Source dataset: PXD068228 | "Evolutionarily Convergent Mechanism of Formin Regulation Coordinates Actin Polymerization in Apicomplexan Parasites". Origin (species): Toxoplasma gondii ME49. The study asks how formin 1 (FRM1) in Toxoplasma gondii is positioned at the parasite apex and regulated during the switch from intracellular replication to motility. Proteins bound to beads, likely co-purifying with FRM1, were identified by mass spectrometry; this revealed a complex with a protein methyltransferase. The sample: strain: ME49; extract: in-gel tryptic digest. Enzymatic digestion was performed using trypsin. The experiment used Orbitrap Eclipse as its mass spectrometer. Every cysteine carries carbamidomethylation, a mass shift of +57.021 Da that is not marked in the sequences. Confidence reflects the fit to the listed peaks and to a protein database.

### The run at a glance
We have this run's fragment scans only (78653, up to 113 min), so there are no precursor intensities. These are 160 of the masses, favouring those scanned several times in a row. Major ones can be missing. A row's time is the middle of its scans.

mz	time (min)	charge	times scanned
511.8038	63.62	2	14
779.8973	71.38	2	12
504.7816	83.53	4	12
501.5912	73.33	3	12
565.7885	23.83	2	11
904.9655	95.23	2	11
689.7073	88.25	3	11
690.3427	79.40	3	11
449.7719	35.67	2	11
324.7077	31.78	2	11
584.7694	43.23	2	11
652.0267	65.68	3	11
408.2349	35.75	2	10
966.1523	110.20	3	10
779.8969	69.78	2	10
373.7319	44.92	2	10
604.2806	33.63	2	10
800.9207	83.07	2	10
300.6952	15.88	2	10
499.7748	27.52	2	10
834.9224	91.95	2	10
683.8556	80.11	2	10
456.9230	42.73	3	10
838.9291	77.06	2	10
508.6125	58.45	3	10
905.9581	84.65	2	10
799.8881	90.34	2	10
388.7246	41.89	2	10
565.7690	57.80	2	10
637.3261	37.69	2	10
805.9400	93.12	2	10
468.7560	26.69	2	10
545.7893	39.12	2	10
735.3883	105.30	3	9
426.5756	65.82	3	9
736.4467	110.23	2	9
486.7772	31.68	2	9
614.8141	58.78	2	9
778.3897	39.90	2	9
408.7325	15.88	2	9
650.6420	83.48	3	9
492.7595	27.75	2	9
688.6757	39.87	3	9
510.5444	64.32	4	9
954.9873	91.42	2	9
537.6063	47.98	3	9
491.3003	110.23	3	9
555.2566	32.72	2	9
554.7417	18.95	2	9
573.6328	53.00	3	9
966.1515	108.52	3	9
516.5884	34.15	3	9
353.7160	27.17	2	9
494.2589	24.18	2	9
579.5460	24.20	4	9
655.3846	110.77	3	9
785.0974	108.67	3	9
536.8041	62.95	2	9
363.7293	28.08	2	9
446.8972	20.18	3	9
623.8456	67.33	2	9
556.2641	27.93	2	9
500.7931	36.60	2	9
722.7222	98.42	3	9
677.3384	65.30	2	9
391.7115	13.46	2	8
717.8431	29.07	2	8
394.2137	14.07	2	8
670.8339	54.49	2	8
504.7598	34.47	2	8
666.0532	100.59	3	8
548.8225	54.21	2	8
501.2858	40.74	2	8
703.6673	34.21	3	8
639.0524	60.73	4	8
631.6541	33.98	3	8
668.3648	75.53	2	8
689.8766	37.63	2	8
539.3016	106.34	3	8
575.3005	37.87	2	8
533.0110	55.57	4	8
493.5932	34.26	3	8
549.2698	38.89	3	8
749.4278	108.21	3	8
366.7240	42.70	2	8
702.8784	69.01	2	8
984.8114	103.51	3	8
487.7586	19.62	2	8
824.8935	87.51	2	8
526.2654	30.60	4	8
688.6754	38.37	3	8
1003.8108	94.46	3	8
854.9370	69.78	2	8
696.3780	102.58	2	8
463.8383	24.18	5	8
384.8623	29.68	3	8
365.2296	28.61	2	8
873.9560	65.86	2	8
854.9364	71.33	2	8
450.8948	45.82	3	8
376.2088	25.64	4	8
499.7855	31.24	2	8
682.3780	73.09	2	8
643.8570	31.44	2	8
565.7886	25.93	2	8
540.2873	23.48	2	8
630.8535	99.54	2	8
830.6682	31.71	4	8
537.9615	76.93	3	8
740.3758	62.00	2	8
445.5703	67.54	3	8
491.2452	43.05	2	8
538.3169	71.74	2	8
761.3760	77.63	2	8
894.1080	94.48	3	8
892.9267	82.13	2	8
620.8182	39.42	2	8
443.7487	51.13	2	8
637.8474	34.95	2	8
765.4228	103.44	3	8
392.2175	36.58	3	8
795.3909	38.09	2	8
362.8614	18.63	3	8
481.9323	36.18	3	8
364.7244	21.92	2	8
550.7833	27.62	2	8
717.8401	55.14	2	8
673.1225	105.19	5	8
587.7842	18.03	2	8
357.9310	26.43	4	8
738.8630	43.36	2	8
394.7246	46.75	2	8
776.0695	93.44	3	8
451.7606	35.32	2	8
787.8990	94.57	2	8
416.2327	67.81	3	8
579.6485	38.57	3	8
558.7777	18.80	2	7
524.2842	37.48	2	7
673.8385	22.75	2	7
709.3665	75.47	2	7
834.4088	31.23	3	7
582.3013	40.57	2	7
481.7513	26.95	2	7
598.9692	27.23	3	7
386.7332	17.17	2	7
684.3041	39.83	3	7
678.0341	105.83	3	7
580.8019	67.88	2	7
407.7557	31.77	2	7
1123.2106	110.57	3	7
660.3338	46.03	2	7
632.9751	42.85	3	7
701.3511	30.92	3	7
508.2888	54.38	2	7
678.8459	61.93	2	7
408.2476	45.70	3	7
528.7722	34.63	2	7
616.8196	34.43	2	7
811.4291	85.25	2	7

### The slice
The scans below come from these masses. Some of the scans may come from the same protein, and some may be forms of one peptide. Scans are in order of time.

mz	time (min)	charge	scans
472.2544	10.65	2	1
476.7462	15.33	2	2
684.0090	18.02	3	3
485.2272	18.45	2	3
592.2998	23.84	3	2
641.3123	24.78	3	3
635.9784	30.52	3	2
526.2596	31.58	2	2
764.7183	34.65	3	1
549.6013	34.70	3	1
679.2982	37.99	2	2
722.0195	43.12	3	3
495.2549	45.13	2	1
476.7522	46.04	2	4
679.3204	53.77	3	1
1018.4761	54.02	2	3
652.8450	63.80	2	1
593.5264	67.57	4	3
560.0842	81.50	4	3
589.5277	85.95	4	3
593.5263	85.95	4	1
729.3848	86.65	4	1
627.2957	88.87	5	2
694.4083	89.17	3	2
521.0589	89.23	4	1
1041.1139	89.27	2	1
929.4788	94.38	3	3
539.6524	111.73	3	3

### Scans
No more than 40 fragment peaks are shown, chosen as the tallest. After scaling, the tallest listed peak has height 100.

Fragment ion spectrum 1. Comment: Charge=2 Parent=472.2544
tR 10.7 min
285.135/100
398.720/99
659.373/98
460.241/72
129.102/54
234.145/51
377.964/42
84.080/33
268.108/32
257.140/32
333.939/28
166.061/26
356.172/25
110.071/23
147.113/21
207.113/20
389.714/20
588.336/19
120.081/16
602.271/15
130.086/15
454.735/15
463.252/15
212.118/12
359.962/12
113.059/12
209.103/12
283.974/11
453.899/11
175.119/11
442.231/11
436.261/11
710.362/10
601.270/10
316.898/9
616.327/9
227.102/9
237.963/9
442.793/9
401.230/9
First choice: FHAKPESK, probability 99%
From: rRNA pseudouridine synthase (TGME49_214210, A0A125YRK1)
What each peak is: {"285.135": "b2+", "398.720": "y7++", "659.373": "y6+", "460.241": "y4+", "129.102": "y1-H2O+", "234.145": "y2+", "84.080": "Imm-K-NH3", "257.140": "a2+", "356.172": "b3+", "110.071": "Imm-H", "147.113": "y1+", "389.714": "y7-H2O++", "588.336": "y5+", "120.081": "Imm-F", "130.086": "y1-NH3+", "463.252": "p-H2O++", "209.103": "internal HA", "442.231": "y4-H2O+", "710.362": "b6+", "227.102": "internal PE"}

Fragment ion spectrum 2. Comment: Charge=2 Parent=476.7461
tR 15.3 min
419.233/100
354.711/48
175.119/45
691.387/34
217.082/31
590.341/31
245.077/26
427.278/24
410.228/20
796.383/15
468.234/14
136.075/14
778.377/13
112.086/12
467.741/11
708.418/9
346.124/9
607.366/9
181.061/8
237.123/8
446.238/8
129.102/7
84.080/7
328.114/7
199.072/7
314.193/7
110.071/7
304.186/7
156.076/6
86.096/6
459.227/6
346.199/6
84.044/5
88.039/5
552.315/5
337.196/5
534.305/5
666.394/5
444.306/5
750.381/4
First choice: DETYLRR, probability 99%
From: rRNA pseudouridine synthase (TGME49_214210, A0A125YRK1)
What each peak is: {"419.233": "y6++", "354.711": "y5++", "175.119": "y1+", "691.387": "y5-NH3+", "217.082": "a2+", "590.341": "y4-NH3+", "245.077": "b2+", "427.278": "y3-NH3+", "410.228": "y6-H2O++", "468.234": "p-NH3++", "136.075": "Imm-Y", "778.377": "b6+", "112.086": "Imm-R-NH3", "467.741": "p-H2O++", "708.418": "y5+", "346.124": "b3+", "607.366": "y4+", "328.114": "b3-H2O+", "314.193": "y2-NH3+", "304.186": "y4++", "86.096": "Imm-L/I", "346.199": "y5-NH3++", "84.044": "Imm-E-H2O", "88.039": "a1+", "534.305": "internal TYLR", "444.306": "y3+", "750.381": "a6+"}

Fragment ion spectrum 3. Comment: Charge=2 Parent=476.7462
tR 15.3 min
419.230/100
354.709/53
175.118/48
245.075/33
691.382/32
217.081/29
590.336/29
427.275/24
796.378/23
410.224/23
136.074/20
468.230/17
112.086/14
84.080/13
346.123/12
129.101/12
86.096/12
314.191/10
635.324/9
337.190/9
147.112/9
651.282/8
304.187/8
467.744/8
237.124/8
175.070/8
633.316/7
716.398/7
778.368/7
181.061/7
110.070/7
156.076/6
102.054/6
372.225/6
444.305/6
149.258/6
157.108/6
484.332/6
The same precursor as scan 2 and at about the same time. Recurring here: that scan's b2+, b3+, b6+, y1+, y3+, y4++, y5++ and y6++.
First choice: DETYLRR, probability 95%
From: rRNA pseudouridine synthase (TGME49_214210, A0A125YRK1)
What each peak is: {"419.230": "y6++", "354.709": "y5++", "175.118": "y1+", "245.075": "b2+", "691.382": "y5-NH3+", "217.081": "a2+", "590.336": "y4-NH3+", "427.275": "y3-NH3+", "410.224": "y6-H2O++", "136.074": "Imm-Y", "468.230": "p-NH3++", "112.086": "Imm-R-NH3", "346.123": "b3+", "86.096": "Imm-L/I", "314.191": "y2-NH3+", "304.187": "y4++", "778.368": "b6+", "102.054": "Imm-E", "444.305": "y3+", "157.108": "y1-H2O+"}

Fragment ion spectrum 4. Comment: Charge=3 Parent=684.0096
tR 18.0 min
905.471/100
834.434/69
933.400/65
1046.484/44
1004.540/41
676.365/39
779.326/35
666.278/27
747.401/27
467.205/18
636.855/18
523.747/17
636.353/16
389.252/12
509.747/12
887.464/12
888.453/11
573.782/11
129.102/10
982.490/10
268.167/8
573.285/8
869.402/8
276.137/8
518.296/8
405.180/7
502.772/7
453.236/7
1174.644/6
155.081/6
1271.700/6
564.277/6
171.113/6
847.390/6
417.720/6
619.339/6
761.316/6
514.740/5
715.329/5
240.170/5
First choice: M[+15.9949]KEATSDPGLVASAGTEGGKK, probability 99%
From: rRNA pseudouridine synthase (TGME49_214210, A0A125YRK1)
What each peak is: {"905.471": "y10+", "834.434": "y9+", "933.400": "b9+", "1046.484": "b10+", "1004.540": "y11+", "676.365": "y7+", "779.326": "b7+", "747.401": "y8+", "467.205": "b9++", "636.855": "y14++ isotope", "523.747": "b10++", "636.353": "y14++", "389.252": "y4+", "887.464": "y10-H2O+", "888.453": "y10-NH3+", "573.782": "b11++ isotope", "129.102": "y1-H2O+", "982.490": "b10-CH4SO+", "268.167": "internal PGL", "573.285": "b11++", "869.402": "b9-CH4SO+", "276.137": "b2+", "518.296": "y5+", "405.180": "b3+", "502.772": "y11++", "453.236": "y10++", "1174.644": "y13+", "155.081": "internal PG", "1271.700": "y14+", "564.277": "b11-H2O++", "171.113": "internal GL", "417.720": "y9++", "619.339": "y6+", "761.316": "b7-H2O+", "514.740": "b10-H2O++", "715.329": "b7-CH4SO+"}

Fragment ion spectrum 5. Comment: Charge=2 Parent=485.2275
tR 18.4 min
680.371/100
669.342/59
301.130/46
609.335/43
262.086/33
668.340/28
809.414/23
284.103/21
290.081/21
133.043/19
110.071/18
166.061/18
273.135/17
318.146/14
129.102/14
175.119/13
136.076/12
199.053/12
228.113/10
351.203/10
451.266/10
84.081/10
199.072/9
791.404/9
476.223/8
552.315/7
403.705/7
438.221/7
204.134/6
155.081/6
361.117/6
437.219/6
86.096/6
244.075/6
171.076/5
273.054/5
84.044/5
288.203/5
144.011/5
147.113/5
First choice: CEAGTYIR, probability 99%
From: rRNA pseudouridine synthase (TGME49_214210, A0A125YRK1)
What each peak is: {"680.371": "y6+", "609.335": "y5+", "262.086": "a2+", "809.414": "y7+", "290.081": "b2+", "133.043": "a1+", "175.119": "y1+", "136.076": "Imm-Y", "451.266": "y3+", "791.404": "y7-H2O+", "476.223": "p-H2O++", "552.315": "y4+", "361.117": "b3+", "86.096": "Imm-L/I", "84.044": "Imm-E-H2O", "288.203": "y2+"}

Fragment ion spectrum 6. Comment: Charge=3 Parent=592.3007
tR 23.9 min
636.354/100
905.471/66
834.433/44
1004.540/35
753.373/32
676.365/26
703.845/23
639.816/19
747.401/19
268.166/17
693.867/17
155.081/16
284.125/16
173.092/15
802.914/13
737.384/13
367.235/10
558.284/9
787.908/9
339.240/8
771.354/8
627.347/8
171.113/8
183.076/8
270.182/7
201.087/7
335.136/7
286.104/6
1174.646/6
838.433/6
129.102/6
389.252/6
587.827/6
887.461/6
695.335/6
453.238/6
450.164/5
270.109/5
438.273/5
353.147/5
Relative to scan 4, this peptide measures about 275.13 Da lighter. The peaks in common include scan 4's y7+, y8+, y9+, y10+, y10++, y11+, y13+ and y14++. Shifted by that mass: that scan's b10+ to 771.354 (b8+ here).
First choice: EATSDPGLVASAGTEGGKK, probability 99%
From: rRNA pseudouridine synthase (TGME49_214210, A0A125YRK1)
What each peak is: {"636.354": "y14++", "905.471": "y10+", "834.433": "y9+", "1004.540": "y11+", "676.365": "y7+", "747.401": "y8+", "268.166": "internal PGL", "693.867": "y15++", "155.081": "internal PG", "284.125": "b3-H2O+", "173.092": "a2+", "737.384": "y16++", "367.235": "internal PGLV", "787.908": "y17++", "771.354": "b8+", "627.347": "y14-H2O++", "171.113": "internal GL", "183.076": "b2-H2O+", "270.182": "internal GLV", "201.087": "b2+", "1174.646": "y13+", "129.102": "y1-H2O+", "389.252": "y4+", "587.827": "y13++", "887.461": "y10-H2O+", "453.238": "y10++", "270.109": "internal DPG", "438.273": "internal PGLVA"}

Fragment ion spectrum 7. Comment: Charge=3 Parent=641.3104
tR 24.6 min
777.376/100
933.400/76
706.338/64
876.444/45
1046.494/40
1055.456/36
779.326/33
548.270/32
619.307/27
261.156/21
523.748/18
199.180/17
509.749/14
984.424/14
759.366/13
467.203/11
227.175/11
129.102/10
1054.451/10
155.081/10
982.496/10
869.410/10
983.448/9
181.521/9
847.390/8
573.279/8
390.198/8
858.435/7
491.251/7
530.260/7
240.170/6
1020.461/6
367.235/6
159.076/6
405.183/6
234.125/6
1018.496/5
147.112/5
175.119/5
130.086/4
Against scan 4, the neutral mass is about 128.10 Da lighter. Shared peaks include that scan's b3+, b7+, b9+, b9++, b10+, b10++ and b11++. Moved by the same mass: scan 4's y4+ to 261.156 (y3+ here), y5+ to 390.198 (y4+ here), y6+ to 491.251 (y5+ here), y7+ to 548.270 (y6+ here), y8+ to 619.307 (y7+ here).
First choice: M[+15.9949]KEATSDPGLVASAGTEGGK, probability 99%
From: rRNA pseudouridine synthase (TGME49_214210, A0A125YRK1)
What each peak is: {"777.376": "y9+", "933.400": "b9+", "706.338": "y8+", "876.444": "y10+", "1046.494": "b10+", "779.326": "b7+", "548.270": "y6+", "619.307": "y7+", "261.156": "y3+", "523.748": "b10++", "759.366": "y17++", "467.203": "b9++", "129.102": "y1-H2O+", "155.081": "internal PG", "573.279": "b11++", "390.198": "y4+", "858.435": "y10-H2O+", "491.251": "y5+", "530.260": "y6-H2O+", "367.235": "internal PGLV", "159.076": "internal AS", "405.183": "b3+", "1018.496": "a10+", "147.112": "y1+", "130.086": "y1-NH3+"}

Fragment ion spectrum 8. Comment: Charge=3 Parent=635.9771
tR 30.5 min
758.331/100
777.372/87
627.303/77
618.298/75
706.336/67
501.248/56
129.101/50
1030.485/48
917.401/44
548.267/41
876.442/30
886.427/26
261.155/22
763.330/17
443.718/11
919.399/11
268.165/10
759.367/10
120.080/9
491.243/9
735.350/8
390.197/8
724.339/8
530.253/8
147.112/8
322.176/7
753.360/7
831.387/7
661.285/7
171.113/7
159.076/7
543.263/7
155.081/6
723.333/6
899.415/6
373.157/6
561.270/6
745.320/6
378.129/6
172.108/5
Against scan 7, this peptide measures about 16.00 Da lighter. Recurring here: that scan's y3+, y4+, y5+, y6+, y8+, y9+, y10+ and y17++. Moved by the same mass: scan 7's b7+ to 763.330, b9+ to 917.401, b10+ to 1030.485.
First choice: MKEATSDPGLVASAGTEGGK, probability 99%
From: rRNA pseudouridine synthase (TGME49_214210, A0A125YRK1)
What each peak is: {"777.372": "y9+", "706.336": "y8+", "129.101": "y1-H2O+", "1030.485": "b10+", "917.401": "b9+", "548.267": "y6+", "876.442": "y10+", "261.155": "y3+", "763.330": "b7+", "268.165": "internal PGL", "759.367": "y17++", "491.243": "y5+", "390.197": "y4+", "530.253": "y6-H2O+", "147.112": "y1+", "171.113": "internal GL", "159.076": "internal AS", "543.263": "b5-H2O+", "155.081": "internal PG", "373.157": "b7-H2O++", "561.270": "b5+", "745.320": "b7-H2O+"}

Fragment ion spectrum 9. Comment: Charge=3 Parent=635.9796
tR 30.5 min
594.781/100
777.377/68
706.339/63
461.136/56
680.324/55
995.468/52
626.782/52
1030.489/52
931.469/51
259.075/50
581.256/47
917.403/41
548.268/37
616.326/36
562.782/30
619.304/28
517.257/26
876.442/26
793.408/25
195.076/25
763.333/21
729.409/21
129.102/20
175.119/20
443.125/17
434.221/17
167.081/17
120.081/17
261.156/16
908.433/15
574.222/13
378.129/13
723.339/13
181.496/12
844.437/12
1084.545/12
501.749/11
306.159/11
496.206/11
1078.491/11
The same precursor as scan 8 and at about the same time. Shared peaks include scan 8's b7+, b9+, b10+, y3+, y6+, y8+, y9+ and y10+.
First choice: MKEATSDPGLVASAGTEGGK, probability 90%
From: rRNA pseudouridine synthase (TGME49_214210, A0A125YRK1)
What each peak is: {"777.377": "y9+", "706.339": "y8+", "1030.489": "b10+", "917.403": "b9+", "548.268": "y6+", "619.304": "y7+", "876.442": "y10+", "763.333": "b7+", "129.102": "y1-H2O+", "261.156": "y3+"}
Apparently also in the isolation window: QM[+15.9949]SDIVM[+15.9949]QMR [z=2] - y1+ 175.119, y2+ 306.159, y3+ 434.221, y4+ 581.256, y5+ 680.324, y6+ 793.408, y7+ 908.433, y8+ 995.468

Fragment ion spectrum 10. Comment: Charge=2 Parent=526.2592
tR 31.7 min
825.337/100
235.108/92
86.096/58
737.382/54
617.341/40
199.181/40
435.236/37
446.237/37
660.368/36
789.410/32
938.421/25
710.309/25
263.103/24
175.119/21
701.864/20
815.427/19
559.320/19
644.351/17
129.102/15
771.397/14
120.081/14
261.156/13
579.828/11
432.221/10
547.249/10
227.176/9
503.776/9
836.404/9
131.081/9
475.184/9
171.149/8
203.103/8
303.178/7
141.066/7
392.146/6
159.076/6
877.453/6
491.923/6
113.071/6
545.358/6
First choice: LLDYDEQR, probability 99%
From: rRNA pseudouridine synthase (TGME49_214210, A0A125YRK1)
What each peak is: {"825.337": "y6+", "86.096": "Imm-L/I", "199.181": "a2+", "938.421": "y7+", "710.309": "y5+", "175.119": "y1+", "432.221": "y3+", "547.249": "y4+", "227.176": "b2+", "303.178": "y2+"}

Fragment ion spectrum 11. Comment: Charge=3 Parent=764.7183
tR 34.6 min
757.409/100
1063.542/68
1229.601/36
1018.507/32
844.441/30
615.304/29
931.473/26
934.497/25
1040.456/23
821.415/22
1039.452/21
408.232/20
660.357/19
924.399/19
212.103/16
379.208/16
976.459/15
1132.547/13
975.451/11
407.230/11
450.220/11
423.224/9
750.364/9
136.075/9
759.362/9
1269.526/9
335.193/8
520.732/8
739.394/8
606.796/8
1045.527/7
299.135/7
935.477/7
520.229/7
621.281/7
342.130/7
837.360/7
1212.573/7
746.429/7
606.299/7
First choice: KKTDNYAIEPNSSSPPIDTSK, probability 99%
From: rRNA pseudouridine synthase (TGME49_214210, A0A125YRK1)
What each peak is: {"757.409": "y7+", "1063.542": "b9+", "1229.601": "y12+", "1018.507": "y10+", "844.441": "y8+", "615.304": "y12++", "931.473": "y9+", "934.497": "b8+", "821.415": "b7+", "660.357": "y6+", "212.103": "internal PN", "379.208": "y7++", "1132.547": "y11+", "450.220": "y4+", "423.224": "internal PPID", "136.075": "Imm-Y", "759.362": "b14-H2O++", "335.193": "y3+", "739.394": "y7-H2O+", "606.796": "y12-NH3++", "1045.527": "b9-H2O+", "299.135": "internal PNS", "1212.573": "y12-NH3+", "606.299": "y12-H2O++"}

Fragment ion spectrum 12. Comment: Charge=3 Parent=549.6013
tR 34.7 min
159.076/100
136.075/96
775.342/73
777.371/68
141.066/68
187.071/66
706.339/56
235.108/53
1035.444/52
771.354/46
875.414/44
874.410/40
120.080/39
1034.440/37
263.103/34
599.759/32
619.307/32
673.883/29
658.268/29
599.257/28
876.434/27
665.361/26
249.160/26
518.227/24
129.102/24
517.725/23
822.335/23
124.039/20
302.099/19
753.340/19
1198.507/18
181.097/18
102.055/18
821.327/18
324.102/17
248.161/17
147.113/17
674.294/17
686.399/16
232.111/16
Compared with scan 6, this peptide measures about 128.10 Da lighter. Shared peaks include that scan's b8+. Moved by the same mass: that scan's y8+ to 619.307 (y7+ here), y9+ to 706.339 (y8+ here), y10+ to 777.371 (y9+ here), y11+ to 876.434 (y10+ here).
First choice: EATSDPGLVASAGTEGGK, probability 90%
From: rRNA pseudouridine synthase (TGME49_214210, A0A125YRK1)
What each peak is: {"777.371": "y9+", "706.339": "y8+", "771.354": "b8+", "619.307": "y7+", "658.268": "b7+", "876.434": "y10+", "129.102": "y1-H2O+", "753.340": "b8-H2O+", "102.055": "a1+", "147.113": "y1+"}

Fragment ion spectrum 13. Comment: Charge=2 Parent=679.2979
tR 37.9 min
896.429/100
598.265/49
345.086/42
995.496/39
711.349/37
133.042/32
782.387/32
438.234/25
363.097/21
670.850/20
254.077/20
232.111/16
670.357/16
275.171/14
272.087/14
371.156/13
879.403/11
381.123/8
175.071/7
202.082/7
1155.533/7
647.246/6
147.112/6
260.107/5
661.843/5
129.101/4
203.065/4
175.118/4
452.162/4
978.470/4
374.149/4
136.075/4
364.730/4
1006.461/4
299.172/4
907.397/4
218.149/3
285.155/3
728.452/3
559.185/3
First choice: DSCVNAICYGAK, probability 99%
From: rRNA pseudouridine synthase (TGME49_214210, A0A125YRK1)
What each peak is: {"896.429": "y8+", "598.265": "y5+", "345.086": "b3-H2O+", "995.496": "y9+", "711.349": "y6+", "133.042": "Imm-C(cam)", "782.387": "y7+", "438.234": "y4+", "363.097": "b3+", "232.111": "internal CV-CO", "275.171": "y3+", "879.403": "y8-NH3+", "381.123": "internal CYG", "175.071": "a2+", "1155.533": "y10+", "647.246": "b6+", "147.112": "y1+", "260.107": "internal CV", "129.101": "y1-H2O+", "203.065": "b2+", "452.162": "internal CYGA", "978.470": "y9-NH3+", "374.149": "internal CVN", "136.075": "Imm-Y", "299.172": "internal NAI", "218.149": "y2+", "285.155": "internal VNA", "559.185": "b5-NH3+"}

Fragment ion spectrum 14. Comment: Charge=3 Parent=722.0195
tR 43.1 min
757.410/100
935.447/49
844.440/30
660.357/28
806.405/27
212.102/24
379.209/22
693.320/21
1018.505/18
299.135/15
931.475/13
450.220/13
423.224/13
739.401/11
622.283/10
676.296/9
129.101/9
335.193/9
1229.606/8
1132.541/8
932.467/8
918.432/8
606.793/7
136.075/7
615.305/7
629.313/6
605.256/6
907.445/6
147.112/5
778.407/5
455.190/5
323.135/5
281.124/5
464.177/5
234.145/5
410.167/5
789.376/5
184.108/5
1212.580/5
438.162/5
Against scan 11, the neutral mass is about 128.10 Da lighter. Shared peaks include that scan's y7+, y7++, y8+, y9+, y10+, y11+, y12+ and y12++. Moved by the same mass: that scan's b7+ to 693.320 (b6+ here), b8+ to 806.405 (b7+ here), b9+ to 935.447 (b8+ here).
First choice: KTDNYAIEPNSSSPPIDTSK, probability 99%
From: rRNA pseudouridine synthase (TGME49_214210, A0A125YRK1)
What each peak is: {"757.410": "y7+", "935.447": "b8+", "844.440": "y8+", "660.357": "y6+", "806.405": "b7+", "212.102": "internal PN", "379.209": "y7++", "693.320": "b6+", "1018.505": "y10+", "299.135": "internal PNS", "931.475": "y9+", "450.220": "y4+", "423.224": "internal PPID", "739.401": "y7-H2O+", "622.283": "b5+", "676.296": "b6-NH3+", "129.101": "y1-H2O+", "335.193": "y3+", "1229.606": "y12+", "1132.541": "y11+", "606.793": "y12-NH3++", "136.075": "Imm-Y", "615.305": "y12++", "605.256": "b5-NH3+", "147.112": "y1+", "778.407": "a7+", "281.124": "internal PNS-H2O", "464.177": "internal DNYA", "234.145": "y2+", "789.376": "b7-NH3+", "184.108": "internal PN-CO", "1212.580": "y12-NH3+"}

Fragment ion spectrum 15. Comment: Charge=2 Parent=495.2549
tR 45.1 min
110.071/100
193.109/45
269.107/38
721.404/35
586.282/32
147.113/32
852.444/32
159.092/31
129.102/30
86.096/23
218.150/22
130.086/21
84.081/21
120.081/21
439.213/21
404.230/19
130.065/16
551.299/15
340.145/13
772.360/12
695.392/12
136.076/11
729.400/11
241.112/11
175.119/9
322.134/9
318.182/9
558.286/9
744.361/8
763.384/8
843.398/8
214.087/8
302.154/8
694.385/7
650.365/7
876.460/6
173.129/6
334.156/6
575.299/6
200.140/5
First choice: HMAVFWAK, probability 99%
From: rRNA pseudouridine synthase (TGME49_214210, A0A125YRK1)
What each peak is: {"110.071": "Imm-H", "269.107": "b2+", "721.404": "y6+", "586.282": "b5+", "147.113": "y1+", "852.444": "y7+", "159.092": "Imm-W", "129.102": "y1-H2O+", "218.150": "y2+", "130.086": "y1-NH3+", "84.081": "Imm-K-NH3", "120.081": "Imm-F", "439.213": "b4+", "404.230": "y3+", "551.299": "y4+", "340.145": "b3+", "772.360": "b6+", "241.112": "a2+", "322.134": "b3-H2O+", "318.182": "internal AVF", "558.286": "a5+", "744.361": "a6+", "843.398": "b7+", "302.154": "internal MAV", "650.365": "y5+", "334.156": "internal FW", "200.140": "y2-H2O+"}

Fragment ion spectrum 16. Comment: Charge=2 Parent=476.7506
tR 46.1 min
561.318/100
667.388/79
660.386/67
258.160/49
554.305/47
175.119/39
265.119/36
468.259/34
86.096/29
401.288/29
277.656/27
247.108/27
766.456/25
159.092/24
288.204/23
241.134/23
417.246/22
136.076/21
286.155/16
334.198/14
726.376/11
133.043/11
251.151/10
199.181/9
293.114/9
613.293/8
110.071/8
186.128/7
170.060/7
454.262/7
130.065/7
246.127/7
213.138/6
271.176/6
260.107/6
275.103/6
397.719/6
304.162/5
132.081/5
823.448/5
First choice: EYVCIIR, probability 99%
From: rRNA pseudouridine synthase (TGME49_214210, A0A125YRK1)
What each peak is: {"561.318": "y4+", "660.386": "y5+", "175.119": "y1+", "265.119": "a2+", "86.096": "Imm-L/I", "401.288": "y3+", "288.204": "y2+", "136.076": "Imm-Y", "133.043": "Imm-C(cam)", "293.114": "b2+", "271.176": "y2-NH3+", "260.107": "internal VC", "275.103": "b2-H2O+", "823.448": "y6+"}
Apparently also in the isolation window: WVIHIER [z=2] - b2+ 286.155, y2+ 304.162, y3+ 417.246, y4+ 554.305, y5+ 667.388, y6+ 766.456

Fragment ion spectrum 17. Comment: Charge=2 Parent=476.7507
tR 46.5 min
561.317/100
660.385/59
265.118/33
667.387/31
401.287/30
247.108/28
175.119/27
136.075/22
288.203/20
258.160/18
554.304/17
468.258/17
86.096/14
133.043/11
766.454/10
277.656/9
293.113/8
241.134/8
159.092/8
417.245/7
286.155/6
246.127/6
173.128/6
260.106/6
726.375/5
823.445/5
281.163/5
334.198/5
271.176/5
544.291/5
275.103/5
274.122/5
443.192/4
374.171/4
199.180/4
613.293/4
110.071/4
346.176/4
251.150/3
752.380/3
The same precursor as scan 16 and at about the same time. Recurring here: that scan's b2+, y1+, y2+, y3+, y4+, y5+ and y6+.
First choice: EYVCIIR, probability 99%
From: rRNA pseudouridine synthase (TGME49_214210, A0A125YRK1)
What each peak is: {"561.317": "y4+", "660.385": "y5+", "265.118": "a2+", "401.287": "y3+", "175.119": "y1+", "136.075": "Imm-Y", "288.203": "y2+", "86.096": "Imm-L/I", "133.043": "Imm-C(cam)", "293.113": "b2+", "246.127": "internal CI-CO", "260.106": "internal VC", "823.445": "y6+", "281.163": "y4++", "271.176": "y2-NH3+", "544.291": "y4-NH3+", "275.103": "b2-H2O+", "274.122": "internal CI", "374.171": "b3-H2O+"}
Apparently also in the isolation window: WVIHIER [z=2] - b2+ 286.155, y3+ 417.245, y4+ 554.304, y5+ 667.387, y6+ 766.454

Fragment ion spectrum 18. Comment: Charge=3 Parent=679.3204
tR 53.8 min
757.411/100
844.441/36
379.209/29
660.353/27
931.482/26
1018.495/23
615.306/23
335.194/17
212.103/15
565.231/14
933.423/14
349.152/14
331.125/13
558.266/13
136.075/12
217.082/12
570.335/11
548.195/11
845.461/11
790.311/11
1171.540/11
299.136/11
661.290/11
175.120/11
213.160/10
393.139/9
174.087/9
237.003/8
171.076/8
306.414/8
Relative to scan 14, the neutral mass is about 128.10 Da lighter. Shared peaks include scan 14's y3+, y6+, y7+, y7++, y8+, y9+, y10+ and y12++. Shifted by that mass: that scan's b6+ to 565.231 (b5+ here).
First choice: TDNYAIEPNSSSPPIDTSK, probability 99%
From: rRNA pseudouridine synthase (TGME49_214210, A0A125YRK1)
What each peak is: {"757.411": "y7+", "844.441": "y8+", "379.209": "y7++", "660.353": "y6+", "931.482": "y9+", "1018.495": "y10+", "615.306": "y12++", "335.194": "y3+", "212.103": "internal PN", "565.231": "b5+", "349.152": "internal NYA", "331.125": "b3+", "558.266": "y11-NH3++", "136.075": "Imm-Y", "217.082": "b2+", "548.195": "b5-NH3+", "299.136": "internal PNS", "661.290": "b6-NH3+", "393.139": "internal DNY"}

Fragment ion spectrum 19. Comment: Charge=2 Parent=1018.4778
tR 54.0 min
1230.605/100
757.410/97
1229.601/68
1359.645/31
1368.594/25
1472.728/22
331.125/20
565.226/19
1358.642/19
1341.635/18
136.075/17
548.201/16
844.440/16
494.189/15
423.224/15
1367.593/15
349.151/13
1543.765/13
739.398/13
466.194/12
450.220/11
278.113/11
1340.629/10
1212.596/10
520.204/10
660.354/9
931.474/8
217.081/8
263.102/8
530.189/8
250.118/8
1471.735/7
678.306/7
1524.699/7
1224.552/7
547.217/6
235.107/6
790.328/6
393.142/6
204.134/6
The same neutral mass as scan 18, in a different charge state and at about the same time. Shared peaks include scan 18's b2+, b3+, b5+, y6+, y7+, y8+ and y9+.
First choice: TDNYAIEPNSSSPPIDTSK, probability 99%
From: rRNA pseudouridine synthase (TGME49_214210, A0A125YRK1)
What each peak is: {"1230.605": "y12+ isotope", "757.410": "y7+", "1229.601": "y12+", "331.125": "b3+", "565.226": "b5+", "1358.642": "y13+", "136.075": "Imm-Y", "548.201": "b5-NH3+", "844.440": "y8+", "494.189": "b4+", "423.224": "internal PPID", "349.151": "internal NYA", "739.398": "y7-H2O+", "466.194": "a4+", "450.220": "y4+", "278.113": "internal NY", "1340.629": "y13-H2O+", "660.354": "y6+", "931.474": "y9+", "217.081": "b2+", "250.118": "internal NY-CO", "1471.735": "y14+", "678.306": "b6+", "547.217": "b5-H2O+", "235.107": "internal YA", "790.328": "b7-NH3+", "393.142": "internal DNY"}

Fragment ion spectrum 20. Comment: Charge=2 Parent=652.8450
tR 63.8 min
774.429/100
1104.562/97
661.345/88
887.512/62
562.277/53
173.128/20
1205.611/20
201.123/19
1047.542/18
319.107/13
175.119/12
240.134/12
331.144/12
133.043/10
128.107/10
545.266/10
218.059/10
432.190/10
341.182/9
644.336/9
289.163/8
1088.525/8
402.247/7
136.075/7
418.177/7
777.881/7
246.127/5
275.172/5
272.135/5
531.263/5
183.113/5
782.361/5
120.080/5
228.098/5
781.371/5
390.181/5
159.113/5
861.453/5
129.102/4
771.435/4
First choice: VTGCLLVCINR, probability 99%
From: rRNA pseudouridine synthase (TGME49_214210, A0A125YRK1)
What each peak is: {"774.429": "y6+", "1104.562": "y9+", "661.345": "y5+", "887.512": "y7+", "562.277": "y4+", "173.128": "a2+", "1205.611": "y10+", "201.123": "b2+", "1047.542": "y8+", "319.107": "internal TGC", "175.119": "y1+", "240.134": "b3-H2O+", "331.144": "internal GCL", "133.043": "Imm-C(cam)", "218.059": "internal GC", "432.190": "internal TGCL", "644.336": "b6+", "289.163": "y2+", "402.247": "y3+", "418.177": "b4+", "272.135": "y2-NH3+", "531.263": "b5+", "183.113": "b2-H2O+", "390.181": "a4+"}

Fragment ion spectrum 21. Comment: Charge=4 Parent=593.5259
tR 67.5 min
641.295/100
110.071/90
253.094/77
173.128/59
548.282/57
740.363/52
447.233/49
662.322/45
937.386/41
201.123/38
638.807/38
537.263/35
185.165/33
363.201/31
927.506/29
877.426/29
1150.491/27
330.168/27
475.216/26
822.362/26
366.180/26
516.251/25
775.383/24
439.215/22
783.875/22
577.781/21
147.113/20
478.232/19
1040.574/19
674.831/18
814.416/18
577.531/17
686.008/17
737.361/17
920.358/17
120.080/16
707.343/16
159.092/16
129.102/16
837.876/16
First choice: DHLVTMHDVLDAM[+15.9949]HVYDSTR, probability 98%
From: rRNA pseudouridine synthase (TGME49_214210, A0A125YRK1)
What each peak is: {"641.295": "y5+", "110.071": "Imm-H", "253.094": "b2+", "173.128": "internal VT-CO", "548.282": "b5-H2O+", "740.363": "y6+", "447.233": "b4-H2O+", "201.123": "internal VT", "638.807": "b11++", "363.201": "y3+", "877.426": "y7+", "475.216": "b8++", "366.180": "b3+", "439.215": "y7++", "577.781": "p-CH4SO++++ isotope", "478.232": "y4+", "577.531": "p-CH4SO++++"}

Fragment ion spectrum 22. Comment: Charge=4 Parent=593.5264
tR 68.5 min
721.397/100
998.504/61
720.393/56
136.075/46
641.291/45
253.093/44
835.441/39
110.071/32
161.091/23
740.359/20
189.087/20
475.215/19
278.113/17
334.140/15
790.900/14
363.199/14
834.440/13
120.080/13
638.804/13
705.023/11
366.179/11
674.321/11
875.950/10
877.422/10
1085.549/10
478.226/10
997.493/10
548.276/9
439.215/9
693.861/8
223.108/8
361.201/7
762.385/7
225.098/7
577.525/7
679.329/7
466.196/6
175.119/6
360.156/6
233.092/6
Same precursor as scan 21. Recurring here: scan 21's b8++, b11++, y3+, y4+, y5+, y6+, y7+ and y7++.
First choice: DHLVTMHDVLDAM[+15.9949]HVYDSTR, probability 99%
From: rRNA pseudouridine synthase (TGME49_214210, A0A125YRK1)
What each peak is: {"136.075": "Imm-Y", "641.291": "y5+", "253.093": "b2+", "110.071": "Imm-H", "161.091": "internal ST-CO", "740.359": "y6+", "189.087": "internal ST", "475.215": "b8++", "363.199": "y3+", "638.804": "b11++", "366.179": "b3+", "674.321": "b12++", "877.422": "y7+", "478.226": "y4+", "548.276": "b5-H2O+", "439.215": "y7++", "225.098": "a2+", "577.525": "p-CH4SO++++", "679.329": "b6-H2O+", "175.119": "y1+"}

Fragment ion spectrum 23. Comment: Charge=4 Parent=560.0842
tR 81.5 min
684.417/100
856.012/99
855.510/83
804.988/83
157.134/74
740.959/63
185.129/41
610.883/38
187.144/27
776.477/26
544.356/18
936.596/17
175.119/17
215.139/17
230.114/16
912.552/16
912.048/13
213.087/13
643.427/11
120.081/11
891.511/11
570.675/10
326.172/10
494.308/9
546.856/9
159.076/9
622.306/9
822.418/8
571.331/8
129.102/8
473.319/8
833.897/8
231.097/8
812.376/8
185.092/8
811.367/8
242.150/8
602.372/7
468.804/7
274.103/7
First choice: ALETLTGALFQRPPVVAAVKR, probability 99%
From: rRNA pseudouridine synthase (TGME49_214210, A0A125YRK1)
What each peak is: {"684.417": "y12++", "856.012": "y16++ isotope", "855.510": "y16++", "804.988": "y15++", "157.134": "a2+", "740.959": "y13++", "185.129": "b2+", "610.883": "y11++", "187.144": "internal TL-CO", "776.477": "y14++", "544.356": "y5+", "936.596": "y9+", "175.119": "y1+", "215.139": "internal TL", "230.114": "internal TGA", "912.552": "y17++ isotope", "912.048": "y17++", "213.087": "internal ET-H2O", "643.427": "y6+", "120.081": "Imm-F", "570.675": "y16+++", "494.308": "y13+++", "546.856": "y10++", "159.076": "internal TG", "473.319": "y4+", "231.097": "internal ET", "242.150": "internal GAL", "602.372": "y11-NH3++", "468.804": "y9++"}

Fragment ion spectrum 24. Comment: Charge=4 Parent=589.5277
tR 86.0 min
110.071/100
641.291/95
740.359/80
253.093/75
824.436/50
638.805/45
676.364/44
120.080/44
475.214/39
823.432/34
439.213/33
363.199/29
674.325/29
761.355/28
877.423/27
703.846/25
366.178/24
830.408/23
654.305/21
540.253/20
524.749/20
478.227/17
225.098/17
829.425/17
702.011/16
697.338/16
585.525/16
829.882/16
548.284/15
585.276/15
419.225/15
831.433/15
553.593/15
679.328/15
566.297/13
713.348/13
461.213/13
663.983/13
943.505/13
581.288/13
Relative to scan 21, the neutral mass is about 15.99 Da lighter. Shared peaks include scan 21's b8++, b11++, y3+, y4+, y5+, y6+, y7+ and y7++.
First choice: DHLVTMHDVLDAMHVYDSTR, probability 99%
From: rRNA pseudouridine synthase (TGME49_214210, A0A125YRK1)
What each peak is: {"110.071": "Imm-H", "641.291": "y5+", "740.359": "y6+", "253.093": "b2+", "638.805": "b11++", "475.214": "b8++", "439.213": "y7++", "363.199": "y3+", "674.325": "b12++", "761.355": "y13++", "877.423": "y7+", "703.846": "y12++", "366.178": "b3+", "654.305": "y11++", "540.253": "y9++", "524.749": "b9++", "478.227": "y4+", "225.098": "a2+", "697.338": "b6+", "585.525": "p-NH3++++ isotope", "829.882": "y14++", "548.284": "b5-H2O+", "585.276": "p-NH3++++", "553.593": "y14+++", "679.328": "b6-H2O+", "566.297": "b5+", "663.983": "y17+++", "581.288": "b10++"}

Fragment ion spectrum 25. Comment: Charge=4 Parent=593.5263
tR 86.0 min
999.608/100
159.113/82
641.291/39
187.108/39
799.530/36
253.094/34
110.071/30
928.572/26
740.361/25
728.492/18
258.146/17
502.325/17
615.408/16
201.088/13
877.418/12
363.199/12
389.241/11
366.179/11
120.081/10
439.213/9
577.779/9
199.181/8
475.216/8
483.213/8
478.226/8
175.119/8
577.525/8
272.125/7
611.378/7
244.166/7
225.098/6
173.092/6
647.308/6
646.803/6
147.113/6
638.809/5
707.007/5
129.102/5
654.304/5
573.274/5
Same precursor as scan 22, but 17 min later. A modification may sit on another residue here, which would move the fragments between the two sites. Recurring here: scan 22's b3+, y1+, y3+, y4+, y5+, y6+, y7+ and y7++.
First choice: DHLVTM[+15.9949]HDVLDAMHVYDSTR, probability 90%; DHLVTMHDVLDAM[+15.9949]HVYDSTR, probability 5%
The doubt is over which residue is modified.
From: rRNA pseudouridine synthase (TGME49_214210, A0A125YRK1)
What each peak is (best match): {"641.291": "y5+", "253.094": "b2+", "110.071": "Imm-H", "740.361": "y6+", "877.418": "y7+", "363.199": "y3+", "366.179": "b3+", "439.213": "y7++", "577.779": "p-CH4SO++++ isotope", "483.213": "b8++", "478.226": "y4+", "175.119": "y1+", "577.525": "p-CH4SO++++", "225.098": "a2+", "647.308": "b11++ isotope", "646.803": "b11++", "707.007": "y18+++", "654.304": "y11++"}
Apparently also in the isolation window: SVAEALILLEK [z=2] - y1+ 147.113, b2+ 187.108, b3+ 258.146, y3+ 389.241, y4+ 502.325, y5+ 615.408, y6+ 728.492, y7+ 799.530, y8+ 928.572, y9+ 999.608

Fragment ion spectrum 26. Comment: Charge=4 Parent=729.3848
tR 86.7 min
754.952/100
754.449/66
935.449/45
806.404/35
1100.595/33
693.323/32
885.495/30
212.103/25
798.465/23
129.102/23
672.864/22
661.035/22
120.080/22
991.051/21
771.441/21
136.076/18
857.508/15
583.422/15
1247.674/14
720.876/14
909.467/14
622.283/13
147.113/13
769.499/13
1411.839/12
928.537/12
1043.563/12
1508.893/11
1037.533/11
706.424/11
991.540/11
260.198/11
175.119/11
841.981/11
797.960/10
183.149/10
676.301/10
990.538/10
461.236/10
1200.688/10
Compared with scan 14, the neutral mass is about 750.47 Da heavier. Shared peaks include scan 14's b5+, b6+, b7+, b8+ and y1+. Shifted by that mass, divided by the ion's charge: that scan's y4+ to 1200.688 (y10+ here), y7++ to 754.449 (y13++ here), y12++ to 990.538 (y18++ here).
First choice: KTDNYAIEPNSSSPPIDTSKWPLLLK, probability 90%
From: rRNA pseudouridine synthase (TGME49_214210, A0A125YRK1)
What each peak is: {"754.952": "y13++ isotope", "754.449": "y13++", "935.449": "b8+", "806.404": "b7+", "693.323": "b6+", "129.102": "y1-H2O+", "136.076": "Imm-Y", "583.422": "y5+", "622.283": "b5+", "147.113": "y1+", "769.499": "y6+", "260.198": "y2+", "797.960": "y14++", "676.301": "b6-NH3+", "990.538": "y18++", "1200.688": "y10+"}

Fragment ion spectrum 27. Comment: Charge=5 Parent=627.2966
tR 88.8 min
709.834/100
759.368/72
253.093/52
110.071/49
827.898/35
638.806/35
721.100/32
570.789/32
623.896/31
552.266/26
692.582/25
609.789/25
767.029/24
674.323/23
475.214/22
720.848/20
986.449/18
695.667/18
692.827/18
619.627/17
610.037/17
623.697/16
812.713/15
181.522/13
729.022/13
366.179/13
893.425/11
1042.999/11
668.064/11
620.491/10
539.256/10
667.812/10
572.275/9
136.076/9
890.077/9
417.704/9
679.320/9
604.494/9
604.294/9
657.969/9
Compared with scan 24, the neutral mass is about 777.36 Da heavier. Recurring here: scan 24's b2+, b3+, b8++, b11++ and b12++. Moved by the same mass, divided by the ion's charge: scan 24's y7++ to 827.898 (y13++ here), y11++ to 1042.999 (y17++ here), y14+++ to 812.713 (y20+++ here).
First choice: DHLVTMHDVLDAMHVYDSTRDETYLR, probability 99%
From: rRNA pseudouridine synthase (TGME49_214210, A0A125YRK1)
What each peak is: {"709.834": "y11++", "759.368": "y12++", "253.093": "b2+", "110.071": "Imm-H", "827.898": "y13++", "638.806": "b11++", "570.789": "y9++", "623.896": "p-NH3^5", "552.266": "y13+++", "767.029": "y19+++", "674.323": "b12++", "475.214": "b8++", "986.449": "y16++", "695.667": "y17+++", "619.627": "y15+++", "623.697": "p-H2O^5", "812.713": "y20+++", "366.179": "b3+", "893.425": "y14++", "1042.999": "y17++", "539.256": "b14+++", "572.275": "b15+++", "136.076": "Imm-Y", "890.077": "y22+++", "417.704": "b7++", "679.320": "b6-H2O+", "604.494": "y25^5 isotope", "604.294": "y25^5", "657.969": "y16+++"}

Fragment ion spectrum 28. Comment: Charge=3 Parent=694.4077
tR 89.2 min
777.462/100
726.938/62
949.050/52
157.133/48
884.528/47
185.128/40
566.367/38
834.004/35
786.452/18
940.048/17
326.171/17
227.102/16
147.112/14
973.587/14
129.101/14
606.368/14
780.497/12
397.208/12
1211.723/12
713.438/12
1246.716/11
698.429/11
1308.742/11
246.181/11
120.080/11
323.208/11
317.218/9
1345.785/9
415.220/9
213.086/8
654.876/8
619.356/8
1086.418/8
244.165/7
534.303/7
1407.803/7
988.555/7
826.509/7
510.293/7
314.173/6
Relative to scan 23, this peptide measures about 156.11 Da lighter. Recurring here: scan 23's b2+. Moved by the same mass, divided by the ion's charge: that scan's y4+ to 317.218 (y3+ here), y9+ to 780.497 (y8+ here), y12++ to 606.368 (y11++ here), y14++ to 698.429 (y13++ here), y15++ to 726.938 (y14++ here).
First choice: ALETLTGALFQRPPVVAAVK, probability 99%
From: rRNA pseudouridine synthase (TGME49_214210, A0A125YRK1)
What each peak is: {"777.462": "y15++", "726.938": "y14++", "949.050": "y18++", "157.133": "a2+", "884.528": "y17++", "185.128": "b2+", "834.004": "y16++", "940.048": "y18-H2O++", "147.112": "y1+", "129.101": "y1-H2O+", "606.368": "y11++", "780.497": "y8+", "397.208": "b4-H2O+", "1211.723": "y11+", "698.429": "y13++", "246.181": "y2+", "120.080": "Imm-F", "317.218": "y3+", "415.220": "b4+", "244.165": "y5++", "510.293": "b5-H2O+", "314.173": "b3+"}

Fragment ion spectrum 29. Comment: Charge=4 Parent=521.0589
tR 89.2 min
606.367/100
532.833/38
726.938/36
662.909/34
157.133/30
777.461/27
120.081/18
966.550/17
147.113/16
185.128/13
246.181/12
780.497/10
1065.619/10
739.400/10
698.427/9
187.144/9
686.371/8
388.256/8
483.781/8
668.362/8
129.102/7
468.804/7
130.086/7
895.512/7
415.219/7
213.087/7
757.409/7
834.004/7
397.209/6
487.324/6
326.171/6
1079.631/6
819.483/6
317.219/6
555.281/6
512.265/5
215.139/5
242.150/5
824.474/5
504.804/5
The same neutral mass as scan 28, at another charge and at about the same time. Recurring here: that scan's y2+, y3+, y8+, y11++, y13++, y14++, y15++ and y16++.
First choice: ALETLTGALFQRPPVVAAVK, probability 99%
From: rRNA pseudouridine synthase (TGME49_214210, A0A125YRK1)
What each peak is: {"606.367": "y11++", "532.833": "y10++", "726.938": "y14++", "662.909": "y12++", "157.133": "a2+", "777.461": "y15++", "120.081": "Imm-F", "147.113": "y1+", "185.128": "b2+", "246.181": "y2+", "780.497": "y8+", "739.400": "b8-H2O+", "698.427": "y13++", "187.144": "internal TL-CO", "686.371": "b7+", "388.256": "y4+", "668.362": "b7-H2O+", "129.102": "y1-H2O+", "468.804": "y9++", "130.086": "y1-NH3+", "415.219": "b4+", "757.409": "b8+", "834.004": "y16++", "397.209": "b4-H2O+", "487.324": "y5+", "317.219": "y3+", "215.139": "internal TL", "242.150": "internal GAL"}

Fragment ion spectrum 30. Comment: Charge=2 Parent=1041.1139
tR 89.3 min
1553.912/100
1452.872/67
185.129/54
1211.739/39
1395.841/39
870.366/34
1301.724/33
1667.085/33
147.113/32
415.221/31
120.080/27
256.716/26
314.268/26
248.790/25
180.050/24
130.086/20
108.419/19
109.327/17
Same neutral mass as scan 29, at another charge and at about the same time. Shared peaks include scan 29's b2+, b4+ and y1+.
First choice: ALETLTGALFQRPPVVAAVK, probability 90%
From: rRNA pseudouridine synthase (TGME49_214210, A0A125YRK1)
What each peak is: {"1553.912": "y15+", "1452.872": "y14+", "185.129": "b2+", "1211.739": "y11+", "1395.841": "y13+", "1301.724": "b12+", "147.113": "y1+", "415.221": "b4+", "120.080": "Imm-F", "130.086": "y1-NH3+"}

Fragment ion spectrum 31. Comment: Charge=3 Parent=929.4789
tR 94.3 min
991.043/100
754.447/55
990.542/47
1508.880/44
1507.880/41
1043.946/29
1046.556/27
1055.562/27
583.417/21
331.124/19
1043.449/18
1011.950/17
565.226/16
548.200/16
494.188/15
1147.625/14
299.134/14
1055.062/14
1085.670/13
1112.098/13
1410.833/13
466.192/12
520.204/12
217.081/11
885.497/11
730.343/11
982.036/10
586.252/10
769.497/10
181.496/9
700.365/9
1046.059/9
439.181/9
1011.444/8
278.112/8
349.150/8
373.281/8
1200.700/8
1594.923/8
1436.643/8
Relative to scan 26, the neutral mass is about 128.10 Da lighter. Recurring here: scan 26's y5+, y6+, y10+, y13++ and y18++. Shifted by that mass: scan 26's b5+ to 494.188 (b4+ here), b6+ to 565.226 (b5+ here).
First choice: TDNYAIEPNSSSPPIDTSKWPLLLK, probability 99%
From: rRNA pseudouridine synthase (TGME49_214210, A0A125YRK1)
What each peak is: {"991.043": "y18++ isotope", "754.447": "y13++", "990.542": "y18++", "1508.880": "y13+ isotope", "1507.880": "y13+", "1046.556": "y19-NH3++", "1055.562": "y19++ isotope", "583.417": "y5+", "331.124": "b3+", "565.226": "b5+", "548.200": "b5-NH3+", "494.188": "b4+", "299.134": "internal PNS", "1055.062": "y19++", "1085.670": "y9+", "1410.833": "y12+", "466.192": "a4+", "217.081": "b2+", "982.036": "y18-NH3++", "769.497": "y6+", "1046.059": "y19-H2O++", "278.112": "internal NY", "349.150": "internal NYA", "373.281": "y3+", "1200.700": "y10+", "1594.923": "y14+"}

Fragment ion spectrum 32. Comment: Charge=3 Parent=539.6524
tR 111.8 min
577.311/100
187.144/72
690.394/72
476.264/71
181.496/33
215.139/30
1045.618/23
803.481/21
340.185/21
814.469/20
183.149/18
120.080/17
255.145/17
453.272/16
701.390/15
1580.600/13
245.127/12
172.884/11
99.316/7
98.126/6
First choice: TIFPLELLLTGFPR, probability 99%
From: rRNA pseudouridine synthase (TGME49_214210, A0A125YRK1)
What each peak is: {"577.311": "y5+", "187.144": "a2+", "690.394": "y6+", "476.264": "y4+", "215.139": "b2+", "1045.618": "y9+", "803.481": "y7+", "340.185": "internal PLE", "814.469": "b7+", "120.080": "Imm-F", "255.145": "y2-NH3+", "453.272": "internal PLEL", "701.390": "b6+", "245.127": "internal FP"}

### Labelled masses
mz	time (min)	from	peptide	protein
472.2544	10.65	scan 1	FHAKPESK	rRNA pseudouridine synthase (A0A125YRK1)
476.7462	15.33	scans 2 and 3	DETYLRR	rRNA pseudouridine synthase (A0A125YRK1)
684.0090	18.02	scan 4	M[+15.9949]KEATSDPGLVASAGTEGGKK	rRNA pseudouridine synthase (A0A125YRK1)
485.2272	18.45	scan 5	CEAGTYIR	rRNA pseudouridine synthase (A0A125YRK1)
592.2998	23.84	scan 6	EATSDPGLVASAGTEGGKK	rRNA pseudouridine synthase (A0A125YRK1)
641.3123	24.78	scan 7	M[+15.9949]KEATSDPGLVASAGTEGGK	rRNA pseudouridine synthase (A0A125YRK1)
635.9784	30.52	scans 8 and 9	MKEATSDPGLVASAGTEGGK	rRNA pseudouridine synthase (A0A125YRK1)
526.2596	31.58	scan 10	LLDYDEQR	rRNA pseudouridine synthase (A0A125YRK1)
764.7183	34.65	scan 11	KKTDNYAIEPNSSSPPIDTSK	rRNA pseudouridine synthase (A0A125YRK1)
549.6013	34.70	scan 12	EATSDPGLVASAGTEGGK	rRNA pseudouridine synthase (A0A125YRK1)
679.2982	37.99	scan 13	DSCVNAICYGAK	rRNA pseudouridine synthase (A0A125YRK1)
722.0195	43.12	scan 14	KTDNYAIEPNSSSPPIDTSK	rRNA pseudouridine synthase (A0A125YRK1)
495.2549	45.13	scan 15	HMAVFWAK	rRNA pseudouridine synthase (A0A125YRK1)
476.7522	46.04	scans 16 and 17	EYVCIIR	rRNA pseudouridine synthase (A0A125YRK1)
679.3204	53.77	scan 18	TDNYAIEPNSSSPPIDTSK	rRNA pseudouridine synthase (A0A125YRK1)
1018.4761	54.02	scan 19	TDNYAIEPNSSSPPIDTSK	rRNA pseudouridine synthase (A0A125YRK1)
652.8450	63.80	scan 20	VTGCLLVCINR	rRNA pseudouridine synthase (A0A125YRK1)
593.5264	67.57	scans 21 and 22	DHLVTMHDVLDAM[+15.9949]HVYDSTR	rRNA pseudouridine synthase (A0A125YRK1)
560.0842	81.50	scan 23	ALETLTGALFQRPPVVAAVKR	rRNA pseudouridine synthase (A0A125YRK1)
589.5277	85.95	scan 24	DHLVTMHDVLDAMHVYDSTR	rRNA pseudouridine synthase (A0A125YRK1)
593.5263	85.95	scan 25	DHLVTM[+15.9949]HDVLDAMHVYDSTR (site uncertain)	rRNA pseudouridine synthase (A0A125YRK1)
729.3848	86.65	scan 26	KTDNYAIEPNSSSPPIDTSKWPLLLK	rRNA pseudouridine synthase (A0A125YRK1)
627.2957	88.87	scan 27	DHLVTMHDVLDAMHVYDSTRDETYLR	rRNA pseudouridine synthase (A0A125YRK1)
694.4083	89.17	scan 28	ALETLTGALFQRPPVVAAVK	rRNA pseudouridine synthase (A0A125YRK1)
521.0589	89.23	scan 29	ALETLTGALFQRPPVVAAVK	rRNA pseudouridine synthase (A0A125YRK1)
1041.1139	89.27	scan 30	ALETLTGALFQRPPVVAAVK	rRNA pseudouridine synthase (A0A125YRK1)
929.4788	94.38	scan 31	TDNYAIEPNSSSPPIDTSKWPLLLK	rRNA pseudouridine synthase (A0A125YRK1)
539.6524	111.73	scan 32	TIFPLELLLTGFPR	rRNA pseudouridine synthase (A0A125YRK1)

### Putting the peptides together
- Scans 1, 2, 3, 4, 5, 6, 7, 8, 9, 10, 11, 12, 13, 14, 15, 16, 17, 18, 19, 20, 21, 22, 23, 24, 25, 26, 27, 28, 29, 30, 31 and 32: 22 peptides of rRNA pseudouridine synthase (TGME49_214210, A0A125YRK1). These scans cover residues 1-21, 23-49, 120-130, 144-158, 164-184, 196-219, 250-290 and 295-306 of its 505 residues.